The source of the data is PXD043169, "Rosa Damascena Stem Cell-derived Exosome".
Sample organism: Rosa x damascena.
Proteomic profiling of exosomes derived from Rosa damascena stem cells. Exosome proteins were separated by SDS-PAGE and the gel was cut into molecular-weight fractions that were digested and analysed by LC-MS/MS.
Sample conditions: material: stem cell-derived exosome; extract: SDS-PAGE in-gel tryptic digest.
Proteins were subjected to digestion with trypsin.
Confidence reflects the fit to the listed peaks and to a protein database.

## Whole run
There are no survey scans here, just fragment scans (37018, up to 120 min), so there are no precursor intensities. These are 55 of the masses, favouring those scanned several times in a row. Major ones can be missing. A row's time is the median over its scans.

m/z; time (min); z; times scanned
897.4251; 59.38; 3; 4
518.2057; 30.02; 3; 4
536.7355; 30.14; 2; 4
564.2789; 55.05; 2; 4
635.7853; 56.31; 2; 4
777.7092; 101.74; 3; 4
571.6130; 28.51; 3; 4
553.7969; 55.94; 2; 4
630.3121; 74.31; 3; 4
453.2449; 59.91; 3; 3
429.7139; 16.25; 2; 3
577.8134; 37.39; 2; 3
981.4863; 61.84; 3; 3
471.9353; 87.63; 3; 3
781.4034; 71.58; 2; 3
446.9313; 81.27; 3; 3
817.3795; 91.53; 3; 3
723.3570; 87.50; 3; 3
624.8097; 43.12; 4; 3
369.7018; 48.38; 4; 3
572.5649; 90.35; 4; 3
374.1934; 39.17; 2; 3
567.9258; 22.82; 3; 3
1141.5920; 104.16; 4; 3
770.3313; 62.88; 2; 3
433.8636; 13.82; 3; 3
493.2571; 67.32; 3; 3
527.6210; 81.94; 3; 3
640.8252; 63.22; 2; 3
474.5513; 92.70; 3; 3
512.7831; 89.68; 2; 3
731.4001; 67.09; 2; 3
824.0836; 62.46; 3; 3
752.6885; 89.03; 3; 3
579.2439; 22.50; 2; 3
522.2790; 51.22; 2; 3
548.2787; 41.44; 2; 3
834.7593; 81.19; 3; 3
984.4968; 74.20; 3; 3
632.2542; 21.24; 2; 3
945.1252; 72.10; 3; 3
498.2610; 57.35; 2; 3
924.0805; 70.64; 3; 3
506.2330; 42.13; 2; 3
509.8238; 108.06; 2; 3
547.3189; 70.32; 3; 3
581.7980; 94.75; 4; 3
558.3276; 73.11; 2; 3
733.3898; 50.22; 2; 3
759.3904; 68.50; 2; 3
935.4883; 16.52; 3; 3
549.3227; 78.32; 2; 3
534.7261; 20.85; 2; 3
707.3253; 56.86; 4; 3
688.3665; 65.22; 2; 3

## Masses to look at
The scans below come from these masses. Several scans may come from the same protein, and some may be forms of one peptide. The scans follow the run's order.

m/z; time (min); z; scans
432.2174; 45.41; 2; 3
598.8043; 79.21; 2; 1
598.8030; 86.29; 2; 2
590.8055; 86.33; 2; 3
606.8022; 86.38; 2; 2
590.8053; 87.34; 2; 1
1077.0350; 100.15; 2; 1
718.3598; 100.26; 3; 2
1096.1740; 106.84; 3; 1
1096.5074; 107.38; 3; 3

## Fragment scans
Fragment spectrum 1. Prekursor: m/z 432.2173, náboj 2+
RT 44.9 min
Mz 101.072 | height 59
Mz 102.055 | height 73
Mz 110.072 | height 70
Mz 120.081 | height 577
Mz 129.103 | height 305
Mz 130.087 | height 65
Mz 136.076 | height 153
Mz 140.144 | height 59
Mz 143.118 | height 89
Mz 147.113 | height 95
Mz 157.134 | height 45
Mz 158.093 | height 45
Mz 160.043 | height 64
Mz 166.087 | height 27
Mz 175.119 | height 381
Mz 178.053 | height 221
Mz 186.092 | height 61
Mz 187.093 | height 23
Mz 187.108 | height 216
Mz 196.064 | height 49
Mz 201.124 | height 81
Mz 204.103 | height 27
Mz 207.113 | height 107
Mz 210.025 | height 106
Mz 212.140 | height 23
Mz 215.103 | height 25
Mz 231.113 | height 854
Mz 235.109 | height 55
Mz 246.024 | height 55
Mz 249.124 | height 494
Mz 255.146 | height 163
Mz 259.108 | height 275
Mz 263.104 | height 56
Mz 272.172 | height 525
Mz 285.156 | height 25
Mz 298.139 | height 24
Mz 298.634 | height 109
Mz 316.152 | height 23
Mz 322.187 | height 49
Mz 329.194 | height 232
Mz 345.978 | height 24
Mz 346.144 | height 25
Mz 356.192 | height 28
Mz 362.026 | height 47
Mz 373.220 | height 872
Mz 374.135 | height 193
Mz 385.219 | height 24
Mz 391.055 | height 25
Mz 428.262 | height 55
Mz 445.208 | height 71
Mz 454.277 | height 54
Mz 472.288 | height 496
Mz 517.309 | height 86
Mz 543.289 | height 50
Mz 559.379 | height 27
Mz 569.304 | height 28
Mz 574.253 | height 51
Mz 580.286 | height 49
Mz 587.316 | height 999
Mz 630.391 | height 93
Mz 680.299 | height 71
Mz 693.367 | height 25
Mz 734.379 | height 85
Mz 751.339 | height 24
Ions assigned:
y1	175.12
y2	272.17
y3	373.22
y4	472.29
y5	587.32
y6	734.38
y1-17	158.09
y2-17	255.15
y3-17	356.19
y4-18	454.28
y5-18	569.30
y5-18(2+)	285.16
b2-18	259.11
b3-18	374.14
b5-18	574.25
a1	102.06
a2	249.12
internal DV-28	187.11
internal VT	201.12
internal DV	215.10
internal FD-28	235.11
internal FD	263.10
internal DVT-18	298.14
internal DVT	316.15
imm(F)	120.08
Assignment: EFDVTPR, probability 99%
Protein: alpha-mannosidase (RchiOBHm_Chr2g0176481, A0A2P6S6P6, Rosa chinensis)

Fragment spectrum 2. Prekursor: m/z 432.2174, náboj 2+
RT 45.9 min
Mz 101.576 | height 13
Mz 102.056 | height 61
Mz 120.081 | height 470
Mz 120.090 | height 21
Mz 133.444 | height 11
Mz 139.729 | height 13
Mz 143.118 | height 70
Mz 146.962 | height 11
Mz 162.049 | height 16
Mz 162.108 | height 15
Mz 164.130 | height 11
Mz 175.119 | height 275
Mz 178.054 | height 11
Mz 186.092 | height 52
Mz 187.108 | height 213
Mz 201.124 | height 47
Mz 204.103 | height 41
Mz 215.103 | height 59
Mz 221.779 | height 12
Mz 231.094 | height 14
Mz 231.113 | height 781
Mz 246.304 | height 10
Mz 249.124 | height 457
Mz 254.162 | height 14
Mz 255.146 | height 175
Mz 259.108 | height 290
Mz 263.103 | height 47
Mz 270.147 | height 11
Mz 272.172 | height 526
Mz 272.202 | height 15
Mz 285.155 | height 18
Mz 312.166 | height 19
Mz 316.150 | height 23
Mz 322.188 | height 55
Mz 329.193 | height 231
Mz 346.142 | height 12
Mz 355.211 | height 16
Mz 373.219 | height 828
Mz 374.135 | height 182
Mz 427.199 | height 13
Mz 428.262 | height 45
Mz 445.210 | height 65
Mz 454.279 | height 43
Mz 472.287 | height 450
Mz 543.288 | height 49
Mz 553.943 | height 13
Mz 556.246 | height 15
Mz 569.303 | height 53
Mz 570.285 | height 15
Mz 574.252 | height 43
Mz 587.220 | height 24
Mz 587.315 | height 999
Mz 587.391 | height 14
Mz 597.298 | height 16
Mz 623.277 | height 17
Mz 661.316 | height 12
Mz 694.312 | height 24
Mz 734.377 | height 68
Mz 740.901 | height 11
The same precursor as scan 1. The peaks in common include scan 1's y1, y2, y3, y4, y5 and y6.
Ions assigned:
y1	175.12
y2	272.17
y3	373.22
y4	472.29
y5	587.32
y6	734.38
y2-18	254.16
y2-17	255.15
y3-18	355.21
y4-18	454.28
y5-18	569.30
y5-17	570.29
y5-18(2+)	285.16
b2-18	259.11
b3-18	374.14
b5-18	574.25
a1	102.06
a2	249.12
internal DV-28	187.11
internal VT	201.12
internal DV	215.10
internal FD	263.10
internal DVT	316.15
imm(F)	120.08
Assignment: EFDVTPR, probability 99%
Protein: alpha-mannosidase (RchiOBHm_Chr2g0176481, A0A2P6S6P6, Rosa chinensis)

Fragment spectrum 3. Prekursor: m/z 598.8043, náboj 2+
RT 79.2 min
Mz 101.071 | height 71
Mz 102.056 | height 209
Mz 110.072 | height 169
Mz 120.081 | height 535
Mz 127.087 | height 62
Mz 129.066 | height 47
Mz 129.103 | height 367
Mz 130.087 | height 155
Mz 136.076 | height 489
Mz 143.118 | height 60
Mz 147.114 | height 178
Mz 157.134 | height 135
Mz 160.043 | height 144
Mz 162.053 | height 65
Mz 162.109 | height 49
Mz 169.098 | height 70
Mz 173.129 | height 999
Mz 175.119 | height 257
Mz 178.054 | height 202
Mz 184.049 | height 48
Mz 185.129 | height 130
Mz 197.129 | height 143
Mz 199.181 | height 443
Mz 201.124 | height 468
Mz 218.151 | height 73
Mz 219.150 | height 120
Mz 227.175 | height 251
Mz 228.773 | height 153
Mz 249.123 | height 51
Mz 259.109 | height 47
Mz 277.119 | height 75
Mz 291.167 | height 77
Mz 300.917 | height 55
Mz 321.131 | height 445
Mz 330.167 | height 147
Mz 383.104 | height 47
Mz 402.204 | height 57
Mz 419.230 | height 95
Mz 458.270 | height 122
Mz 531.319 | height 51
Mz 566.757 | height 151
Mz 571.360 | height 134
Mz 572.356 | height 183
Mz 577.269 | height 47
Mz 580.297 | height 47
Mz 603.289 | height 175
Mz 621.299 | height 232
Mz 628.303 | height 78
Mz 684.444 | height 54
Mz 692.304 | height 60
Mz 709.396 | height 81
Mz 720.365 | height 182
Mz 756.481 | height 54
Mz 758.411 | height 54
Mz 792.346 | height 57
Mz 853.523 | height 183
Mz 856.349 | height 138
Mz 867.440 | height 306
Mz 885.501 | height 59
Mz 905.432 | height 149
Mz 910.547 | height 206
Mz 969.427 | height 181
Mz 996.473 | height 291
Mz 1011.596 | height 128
Ions assigned:
y1	147.11
y3	291.17
y4	419.23
y5	621.30
y6	720.37
y7	867.44
y8	996.47
b2	201.12
b3	330.17
y1-18	129.10
y1-17	130.09
y4-17	402.20
y5-18	603.29
a2	173.13
imm(Q)	101.07
imm(E)	102.06
imm(F)	120.08
Assignment: SLEFVW(+15.99)QGSK, probability 90%
Protein: alpha-mannosidase (RchiOBHm_Chr2g0176481, A0A2P6S6P6, Rosa chinensis)

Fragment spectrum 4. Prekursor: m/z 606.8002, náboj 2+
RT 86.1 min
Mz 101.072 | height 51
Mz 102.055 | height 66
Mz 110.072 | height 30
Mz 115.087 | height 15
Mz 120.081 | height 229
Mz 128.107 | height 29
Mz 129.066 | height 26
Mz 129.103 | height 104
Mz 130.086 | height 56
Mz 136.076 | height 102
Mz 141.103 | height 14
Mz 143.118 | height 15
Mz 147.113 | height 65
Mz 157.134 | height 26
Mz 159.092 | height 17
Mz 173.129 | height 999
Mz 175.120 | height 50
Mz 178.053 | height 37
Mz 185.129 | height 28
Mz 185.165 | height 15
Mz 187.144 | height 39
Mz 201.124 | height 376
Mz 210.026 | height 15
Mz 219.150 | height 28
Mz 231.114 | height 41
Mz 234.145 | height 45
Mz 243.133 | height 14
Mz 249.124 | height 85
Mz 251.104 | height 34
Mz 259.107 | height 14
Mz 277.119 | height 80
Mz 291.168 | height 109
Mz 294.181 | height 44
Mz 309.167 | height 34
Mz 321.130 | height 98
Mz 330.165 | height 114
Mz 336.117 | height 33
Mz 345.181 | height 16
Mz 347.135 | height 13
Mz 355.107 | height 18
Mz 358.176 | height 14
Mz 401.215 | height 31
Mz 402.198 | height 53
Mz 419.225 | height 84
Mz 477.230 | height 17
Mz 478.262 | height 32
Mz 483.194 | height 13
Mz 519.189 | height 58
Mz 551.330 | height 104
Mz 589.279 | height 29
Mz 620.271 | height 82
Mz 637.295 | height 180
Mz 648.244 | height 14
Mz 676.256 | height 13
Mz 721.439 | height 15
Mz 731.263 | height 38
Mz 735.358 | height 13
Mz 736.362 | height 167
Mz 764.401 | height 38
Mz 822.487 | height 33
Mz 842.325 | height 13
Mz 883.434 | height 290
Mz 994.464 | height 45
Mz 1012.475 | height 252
Compared with scan 3, this peptide measures about 15.99 Da heavier. Recurring here: that scan's b2, b3, y1, y3 and y4. Shifted by that mass: scan 3's y5 to 637.30, y6 to 736.36, y7 to 883.43, y8 to 1012.48.
Ions assigned:
y1	147.11
y2	234.15
y3	291.17
y4	419.23
y5	637.30
y6	736.36
y7	883.43
y8	1012.48
b2	201.12
b3	330.17
b4	477.23
y1-18	129.10
y1-17	130.09
y4-18	401.22
y4-17	402.20
y5-17	620.27
y8-18	994.46
a2	173.13
internal LE	243.13
internal EF-28	249.12
internal EF-18	259.11
internal EF	277.12
internal W(+31.99)Q	347.14
imm(Q)	101.07
imm(E)	102.06
imm(F)	120.08
imm(W)	159.09
Assignment: SLEFVW(+31.99)QGSK, probability 90%
Protein: alpha-mannosidase (RchiOBHm_Chr2g0176481, A0A2P6S6P6, Rosa chinensis)

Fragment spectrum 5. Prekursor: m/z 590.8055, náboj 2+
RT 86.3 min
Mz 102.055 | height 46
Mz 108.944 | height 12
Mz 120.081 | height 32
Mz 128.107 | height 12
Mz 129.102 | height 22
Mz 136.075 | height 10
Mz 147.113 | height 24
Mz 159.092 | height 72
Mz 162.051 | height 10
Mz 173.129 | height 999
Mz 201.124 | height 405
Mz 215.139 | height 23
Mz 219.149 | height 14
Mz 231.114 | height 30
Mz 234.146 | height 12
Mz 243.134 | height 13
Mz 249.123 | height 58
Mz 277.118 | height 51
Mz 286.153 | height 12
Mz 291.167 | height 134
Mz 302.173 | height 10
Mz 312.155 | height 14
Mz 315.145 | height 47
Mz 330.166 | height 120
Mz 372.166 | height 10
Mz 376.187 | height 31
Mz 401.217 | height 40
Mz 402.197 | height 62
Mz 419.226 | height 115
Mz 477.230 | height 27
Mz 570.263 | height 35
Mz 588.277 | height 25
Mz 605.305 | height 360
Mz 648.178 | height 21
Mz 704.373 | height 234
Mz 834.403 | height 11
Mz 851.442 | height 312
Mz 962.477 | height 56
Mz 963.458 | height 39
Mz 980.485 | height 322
Compared with scan 3, the neutral mass is about 16.00 Da lighter. The peaks in common include scan 3's b2, b3, y1, y3 and y4. Shifted by that mass: that scan's y5 to 605.31, y6 to 704.37, y7 to 851.44, y8 to 980.49.
Ions assigned:
y1	147.11
y2	234.15
y3	291.17
y4	419.23
y5	605.31
y6	704.37
y7	851.44
y8	980.49
b2	201.12
b3	330.17
b4	477.23
y1-18	129.10
y4-18	401.22
y4-17	402.20
y5-17	588.28
y8-18	962.48
y8-17	963.46
b3-18	312.16
a2	173.13
a3	302.17
internal LE-28	215.14
internal LE	243.13
internal EF-28	249.12
internal EF	277.12
internal VW	286.15
internal WQ	315.15
internal WQG	372.17
internal EFV	376.19
imm(E)	102.06
imm(F)	120.08
imm(W)	159.09
Assignment: SLEFVWQGSK, probability 99%
Protein: alpha-mannosidase (RchiOBHm_Chr2g0176481, A0A2P6S6P6, Rosa chinensis)

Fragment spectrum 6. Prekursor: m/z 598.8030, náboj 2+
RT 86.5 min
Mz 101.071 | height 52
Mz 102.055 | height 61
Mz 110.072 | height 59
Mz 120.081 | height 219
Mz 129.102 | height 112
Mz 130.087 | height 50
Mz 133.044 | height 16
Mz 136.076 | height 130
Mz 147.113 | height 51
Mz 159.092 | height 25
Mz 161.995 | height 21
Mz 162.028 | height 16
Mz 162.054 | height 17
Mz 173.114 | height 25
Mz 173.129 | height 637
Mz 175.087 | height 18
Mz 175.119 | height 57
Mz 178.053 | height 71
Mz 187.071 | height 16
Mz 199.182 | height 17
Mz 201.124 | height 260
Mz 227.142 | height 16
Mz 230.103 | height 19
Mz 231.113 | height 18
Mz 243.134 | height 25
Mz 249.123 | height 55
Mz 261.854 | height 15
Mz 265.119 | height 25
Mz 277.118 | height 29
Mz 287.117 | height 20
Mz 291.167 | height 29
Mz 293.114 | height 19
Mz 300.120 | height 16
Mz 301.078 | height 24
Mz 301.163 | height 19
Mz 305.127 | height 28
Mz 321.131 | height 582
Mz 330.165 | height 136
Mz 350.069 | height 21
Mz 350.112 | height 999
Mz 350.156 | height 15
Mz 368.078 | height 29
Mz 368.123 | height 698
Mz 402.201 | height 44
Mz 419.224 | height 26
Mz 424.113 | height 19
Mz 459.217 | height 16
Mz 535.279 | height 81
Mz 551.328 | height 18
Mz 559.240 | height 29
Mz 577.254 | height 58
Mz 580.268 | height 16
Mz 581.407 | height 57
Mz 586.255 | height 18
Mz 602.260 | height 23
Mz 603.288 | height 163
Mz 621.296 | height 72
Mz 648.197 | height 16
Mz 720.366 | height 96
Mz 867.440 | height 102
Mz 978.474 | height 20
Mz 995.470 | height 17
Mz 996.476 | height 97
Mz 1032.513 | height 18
The same precursor as scan 3, but 7 min later. Recurring here: that scan's b3, y1, y3, y4, y5, y6, y7 and y8.
Ions assigned:
y1	147.11
y3	291.17
y4	419.22
y5	621.30
y6	720.37
y7	867.44
y8	996.48
b2	201.12
b3	330.17
y1-18	129.10
y1-17	130.09
y4-17	402.20
y5-18	603.29
y8-18	978.47
b4-18	459.22
a2	173.13
imm(Q)	101.07
imm(E)	102.06
imm(F)	120.08
imm(W)	159.09
Assignment: SLEFVW(+15.99)QGSK, probability 90%
Protein: alpha-mannosidase (RchiOBHm_Chr2g0176481, A0A2P6S6P6, Rosa chinensis)

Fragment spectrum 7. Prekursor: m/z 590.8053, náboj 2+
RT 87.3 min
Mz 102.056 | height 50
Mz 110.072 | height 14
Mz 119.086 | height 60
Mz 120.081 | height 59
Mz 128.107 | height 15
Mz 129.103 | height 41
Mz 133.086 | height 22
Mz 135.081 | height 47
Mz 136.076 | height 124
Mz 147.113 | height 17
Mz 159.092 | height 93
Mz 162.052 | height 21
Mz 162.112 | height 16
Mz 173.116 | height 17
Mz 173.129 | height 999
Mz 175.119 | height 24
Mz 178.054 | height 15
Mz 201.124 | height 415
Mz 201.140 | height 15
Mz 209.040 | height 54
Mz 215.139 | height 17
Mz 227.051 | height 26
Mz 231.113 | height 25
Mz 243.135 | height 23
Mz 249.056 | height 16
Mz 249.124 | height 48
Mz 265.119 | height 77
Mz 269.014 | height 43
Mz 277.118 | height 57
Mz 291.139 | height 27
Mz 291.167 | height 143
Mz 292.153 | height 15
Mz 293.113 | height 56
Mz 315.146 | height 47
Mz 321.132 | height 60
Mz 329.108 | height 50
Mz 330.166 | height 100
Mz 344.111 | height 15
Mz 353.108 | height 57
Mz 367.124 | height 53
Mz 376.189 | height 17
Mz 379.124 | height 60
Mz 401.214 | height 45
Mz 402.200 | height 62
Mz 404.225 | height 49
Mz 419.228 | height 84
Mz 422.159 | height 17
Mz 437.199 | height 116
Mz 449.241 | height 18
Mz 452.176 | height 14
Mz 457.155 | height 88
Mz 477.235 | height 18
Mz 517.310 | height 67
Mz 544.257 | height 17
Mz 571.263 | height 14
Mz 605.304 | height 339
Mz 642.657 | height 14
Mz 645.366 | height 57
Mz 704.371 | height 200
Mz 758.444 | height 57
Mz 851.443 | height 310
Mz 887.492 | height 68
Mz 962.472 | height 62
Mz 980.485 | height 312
Same precursor as scan 5. The peaks in common include that scan's b4, y1, y3, y4, y5, y6, y7 and y8.
Ions assigned:
y1	147.11
y3	291.17
y4	419.23
y5	605.30
y6	704.37
y7	851.44
y8	980.49
b2	201.12
b3	330.17
b4	477.24
y1-18	129.10
y4-18	401.21
y4-17	402.20
y8-18	962.47
a2	173.13
a4	449.24
internal LE-28	215.14
internal LE	243.14
internal EF-28	249.12
internal EF	277.12
internal WQ	315.15
internal EFV	376.19
imm(E)	102.06
imm(F)	120.08
imm(W)	159.09
Assignment: SLEFVWQGSK, probability 99%
Protein: alpha-mannosidase (RchiOBHm_Chr2g0176481, A0A2P6S6P6, Rosa chinensis)

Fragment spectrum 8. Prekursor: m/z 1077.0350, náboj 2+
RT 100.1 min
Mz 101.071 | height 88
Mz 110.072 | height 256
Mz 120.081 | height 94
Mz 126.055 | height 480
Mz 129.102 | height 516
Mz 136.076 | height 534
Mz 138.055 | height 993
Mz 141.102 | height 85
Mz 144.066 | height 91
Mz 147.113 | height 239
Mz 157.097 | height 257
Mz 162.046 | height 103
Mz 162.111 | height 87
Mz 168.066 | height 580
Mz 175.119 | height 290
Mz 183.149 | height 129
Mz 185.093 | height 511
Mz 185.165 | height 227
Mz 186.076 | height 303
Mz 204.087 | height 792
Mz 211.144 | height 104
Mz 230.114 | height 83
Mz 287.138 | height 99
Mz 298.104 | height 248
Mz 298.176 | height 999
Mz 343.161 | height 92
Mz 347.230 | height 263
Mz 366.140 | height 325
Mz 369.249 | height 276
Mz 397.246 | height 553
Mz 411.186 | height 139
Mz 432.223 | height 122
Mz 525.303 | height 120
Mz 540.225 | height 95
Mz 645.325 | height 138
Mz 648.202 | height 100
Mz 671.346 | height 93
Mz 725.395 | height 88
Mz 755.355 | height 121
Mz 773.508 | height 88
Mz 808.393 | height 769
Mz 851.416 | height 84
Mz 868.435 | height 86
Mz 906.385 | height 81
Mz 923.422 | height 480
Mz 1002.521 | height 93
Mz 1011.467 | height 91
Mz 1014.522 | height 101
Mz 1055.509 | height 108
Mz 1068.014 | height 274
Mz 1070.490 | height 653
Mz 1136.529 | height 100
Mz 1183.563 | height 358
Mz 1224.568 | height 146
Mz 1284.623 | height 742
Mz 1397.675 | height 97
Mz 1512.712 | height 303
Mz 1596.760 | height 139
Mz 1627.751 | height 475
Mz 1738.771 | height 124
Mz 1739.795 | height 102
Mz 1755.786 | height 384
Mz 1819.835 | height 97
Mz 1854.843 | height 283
Ions assigned:
y1	175.12
y3	432.22
y5	645.33
y6	808.39
y7	923.42
y8	1070.49
y9	1183.56
y10	1284.62
y12	1512.71
y13	1627.75
y14	1755.79
b2	185.09
b3	298.18
b4	397.25
b5	525.30
b7	755.36
b8	868.44
y2-17	287.14
y7-17	906.39
y14-17	1738.77
b8-17	851.42
a2	157.10
a4	369.25
prec-17(2+)	1068.01
internal PI-28	183.15
internal PI	211.14
internal VQD	343.16
imm(Q)	101.07
imm(F)	120.08
imm(Y)	136.08
Assignment: SPIVQDDITLFDYNVQER via the M+1 peak, probability 99%
Protein: alpha-mannosidase (RchiOBHm_Chr2g0176481, A0A2P6S6P6, Rosa chinensis)

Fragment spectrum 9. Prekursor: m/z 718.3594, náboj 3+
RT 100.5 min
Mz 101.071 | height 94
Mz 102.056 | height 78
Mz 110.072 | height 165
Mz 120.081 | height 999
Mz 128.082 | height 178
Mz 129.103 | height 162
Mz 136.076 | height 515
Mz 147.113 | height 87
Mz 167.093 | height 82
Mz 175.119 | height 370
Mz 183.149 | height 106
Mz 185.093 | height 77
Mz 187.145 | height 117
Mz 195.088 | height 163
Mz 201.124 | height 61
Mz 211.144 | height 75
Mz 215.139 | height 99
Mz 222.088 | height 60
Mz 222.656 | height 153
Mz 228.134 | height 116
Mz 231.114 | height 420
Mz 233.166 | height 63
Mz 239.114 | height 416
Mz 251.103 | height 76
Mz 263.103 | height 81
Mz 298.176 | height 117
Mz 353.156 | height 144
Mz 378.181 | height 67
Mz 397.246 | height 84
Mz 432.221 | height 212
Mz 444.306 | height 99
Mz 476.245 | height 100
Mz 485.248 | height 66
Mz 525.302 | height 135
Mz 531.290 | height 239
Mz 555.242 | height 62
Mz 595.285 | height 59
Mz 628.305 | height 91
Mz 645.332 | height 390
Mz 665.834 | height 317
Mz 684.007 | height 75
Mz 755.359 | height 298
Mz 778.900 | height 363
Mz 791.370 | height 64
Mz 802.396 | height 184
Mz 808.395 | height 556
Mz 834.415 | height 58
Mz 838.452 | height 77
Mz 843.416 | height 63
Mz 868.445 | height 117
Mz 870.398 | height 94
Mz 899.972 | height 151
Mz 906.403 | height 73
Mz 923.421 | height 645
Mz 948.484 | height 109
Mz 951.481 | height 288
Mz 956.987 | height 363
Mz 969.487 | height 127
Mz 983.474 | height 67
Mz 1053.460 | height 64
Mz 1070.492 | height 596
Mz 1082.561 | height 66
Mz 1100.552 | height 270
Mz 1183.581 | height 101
Ions assigned:
y1	175.12
y3	432.22
y4	531.29
y5	645.33
y6	808.40
y7	923.42
y8	1070.49
y9	1183.58
b2	185.09
b3	298.18
b4	397.25
b5	525.30
b7	755.36
b8	868.45
b9	969.49
y5-17	628.31
y6-17	791.37
y7-17	906.40
y8-17	1053.46
b9-18	951.48
internal PI-28	183.15
internal IT-28	187.15
internal PI	211.14
internal IT	215.14
internal VQ	228.13
internal FD	263.10
imm(Q)	101.07
imm(E)	102.06
imm(F)	120.08
imm(Y)	136.08
Assignment: SPIVQDDITLFDYNVQER via the M+1 peak, probability 99%
Protein: alpha-mannosidase (RchiOBHm_Chr2g0176481, A0A2P6S6P6, Rosa chinensis)

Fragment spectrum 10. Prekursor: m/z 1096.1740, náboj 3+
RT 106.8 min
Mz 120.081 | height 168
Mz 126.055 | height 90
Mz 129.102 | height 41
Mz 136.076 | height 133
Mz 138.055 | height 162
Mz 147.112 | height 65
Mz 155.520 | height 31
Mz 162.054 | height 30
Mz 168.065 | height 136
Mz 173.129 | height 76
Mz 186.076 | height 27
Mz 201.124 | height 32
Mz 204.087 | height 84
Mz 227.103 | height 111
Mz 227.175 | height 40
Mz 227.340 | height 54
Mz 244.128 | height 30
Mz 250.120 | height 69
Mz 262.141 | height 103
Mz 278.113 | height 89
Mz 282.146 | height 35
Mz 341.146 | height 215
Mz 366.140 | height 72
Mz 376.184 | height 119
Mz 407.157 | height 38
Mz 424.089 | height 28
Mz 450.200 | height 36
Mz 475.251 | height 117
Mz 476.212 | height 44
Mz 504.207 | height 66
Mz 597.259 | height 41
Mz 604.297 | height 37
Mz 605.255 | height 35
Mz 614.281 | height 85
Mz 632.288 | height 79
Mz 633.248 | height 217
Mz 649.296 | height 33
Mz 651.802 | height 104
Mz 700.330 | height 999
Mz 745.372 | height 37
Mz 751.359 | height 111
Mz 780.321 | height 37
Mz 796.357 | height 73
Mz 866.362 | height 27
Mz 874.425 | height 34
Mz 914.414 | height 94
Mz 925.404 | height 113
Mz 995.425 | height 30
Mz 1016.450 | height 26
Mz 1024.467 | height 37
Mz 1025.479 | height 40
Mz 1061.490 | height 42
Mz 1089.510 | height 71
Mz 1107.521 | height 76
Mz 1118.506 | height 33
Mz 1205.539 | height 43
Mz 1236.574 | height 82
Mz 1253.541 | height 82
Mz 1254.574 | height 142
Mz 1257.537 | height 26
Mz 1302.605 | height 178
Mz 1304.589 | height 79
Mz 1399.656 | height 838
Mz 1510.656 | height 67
Ions assigned:
y1	147.11
y2	262.14
y3	376.18
y4	475.25
y5	604.30
y6	751.36
y7	914.41
y8	1061.49
y9	1118.51
y10	1205.54
y11	1302.61
y11(2+)	651.80
y12	1399.66
y12(2+)	700.33
y17(2+)	1016.45
b2	201.12
b7	632.29
b8	745.37
b12	1107.52
y1-18	129.10
y2-18	244.13
y13-18	1510.66
b7-18	614.28
b9-18	874.43
b12-18	1089.51
b13-18	1236.57
a2	173.13
internal PE	227.10
internal NY-28	250.12
internal NY	278.11
internal PPS	282.15
internal PEN	341.15
internal ENY	407.16
internal PENY	504.21
internal PENYE	633.25
internal PPSGFY	649.30
imm(F)	120.08
imm(Y)	136.08
Assignment: SLGSSAEIFSGAFPENYEPPSGFYFEVNDK via the M+1 peak, probability 99%
Protein: alpha-mannosidase (RchiOBHm_Chr2g0176481, A0A2P6S6P6, Rosa chinensis)

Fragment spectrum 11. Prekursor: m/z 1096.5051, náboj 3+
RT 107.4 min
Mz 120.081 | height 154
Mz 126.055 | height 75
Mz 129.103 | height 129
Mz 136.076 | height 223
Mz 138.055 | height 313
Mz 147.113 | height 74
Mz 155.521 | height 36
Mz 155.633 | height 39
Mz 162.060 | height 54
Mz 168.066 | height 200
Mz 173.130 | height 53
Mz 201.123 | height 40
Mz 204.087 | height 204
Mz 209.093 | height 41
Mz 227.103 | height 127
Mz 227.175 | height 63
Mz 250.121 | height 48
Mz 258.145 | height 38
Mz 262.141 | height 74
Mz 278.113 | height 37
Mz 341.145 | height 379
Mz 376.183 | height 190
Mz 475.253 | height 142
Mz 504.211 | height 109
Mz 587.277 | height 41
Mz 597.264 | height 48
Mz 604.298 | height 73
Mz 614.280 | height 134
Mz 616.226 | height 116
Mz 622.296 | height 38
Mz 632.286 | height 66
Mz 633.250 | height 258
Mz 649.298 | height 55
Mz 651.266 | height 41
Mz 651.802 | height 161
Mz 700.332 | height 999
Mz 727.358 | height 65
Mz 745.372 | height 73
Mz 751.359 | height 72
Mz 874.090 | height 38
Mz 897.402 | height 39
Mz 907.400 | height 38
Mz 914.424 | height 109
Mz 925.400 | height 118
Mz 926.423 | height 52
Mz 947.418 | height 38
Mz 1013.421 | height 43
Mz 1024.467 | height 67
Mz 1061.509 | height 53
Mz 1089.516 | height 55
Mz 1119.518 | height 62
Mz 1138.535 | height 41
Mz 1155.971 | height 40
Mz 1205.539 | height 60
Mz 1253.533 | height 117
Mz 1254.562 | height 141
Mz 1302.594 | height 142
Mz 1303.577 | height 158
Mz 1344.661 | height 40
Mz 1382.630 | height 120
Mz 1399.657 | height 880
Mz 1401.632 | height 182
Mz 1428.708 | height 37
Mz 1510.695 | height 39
Ions assigned:
y1	147.11
y2	262.14
y3	376.18
y4	475.25
y5	604.30
y6	751.36
y7	914.42
y8	1061.51
y10	1205.54
y11	1302.59
y11(2+)	651.80
y12	1399.66
y12(2+)	700.33
b2	201.12
b3	258.15
b7	632.29
b8	745.37
y1-18	129.10
y5-17	587.28
y7-17	897.40
y12-17	1382.63
y13-18	1510.70
b7-18	614.28
b8-18	727.36
b12-18	1089.52
a2	173.13
internal PE-18	209.09
internal PE	227.10
internal NY-28	250.12
internal NY	278.11
internal PEN	341.15
internal PENY	504.21
internal PENYE	633.25
internal PPSGFY	649.30
imm(F)	120.08
imm(Y)	136.08
Assignment: SLGSSAEIFSGAFPENYEPPSGFYFEVNDK via the M+2 peak, probability 95%
Protein: alpha-mannosidase (RchiOBHm_Chr2g0176481, A0A2P6S6P6, Rosa chinensis)

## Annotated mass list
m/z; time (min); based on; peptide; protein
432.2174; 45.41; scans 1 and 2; EFDVTPR; alpha-mannosidase (A0A2P6S6P6)
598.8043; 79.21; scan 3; SLEFVW(+15.99)QGSK; alpha-mannosidase (A0A2P6S6P6)
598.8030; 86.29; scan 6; SLEFVW(+15.99)QGSK; alpha-mannosidase (A0A2P6S6P6)
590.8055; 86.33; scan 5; SLEFVWQGSK; alpha-mannosidase (A0A2P6S6P6)
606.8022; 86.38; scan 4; SLEFVW(+31.99)QGSK; alpha-mannosidase (A0A2P6S6P6)
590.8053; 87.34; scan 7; SLEFVWQGSK; alpha-mannosidase (A0A2P6S6P6)
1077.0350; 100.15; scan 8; SPIVQDDITLFDYNVQER via the M+1 peak; alpha-mannosidase (A0A2P6S6P6)
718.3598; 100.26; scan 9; SPIVQDDITLFDYNVQER via the M+1 peak; alpha-mannosidase (A0A2P6S6P6)
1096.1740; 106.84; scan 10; SLGSSAEIFSGAFPENYEPPSGFYFEVNDK via the M+1 peak; alpha-mannosidase (A0A2P6S6P6)
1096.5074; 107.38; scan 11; SLGSSAEIFSGAFPENYEPPSGFYFEVNDK via the M+2 peak; alpha-mannosidase (A0A2P6S6P6)

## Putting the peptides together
- Scans 1, 2, 3, 4, 5, 6, 7, 8, 9, 10 and 11: 4 peptides of alpha-mannosidase (RchiOBHm_Chr2g0176481, A0A2P6S6P6, Rosa chinensis). These scans cover residues 157-163 and 208-265 of its 430 residues.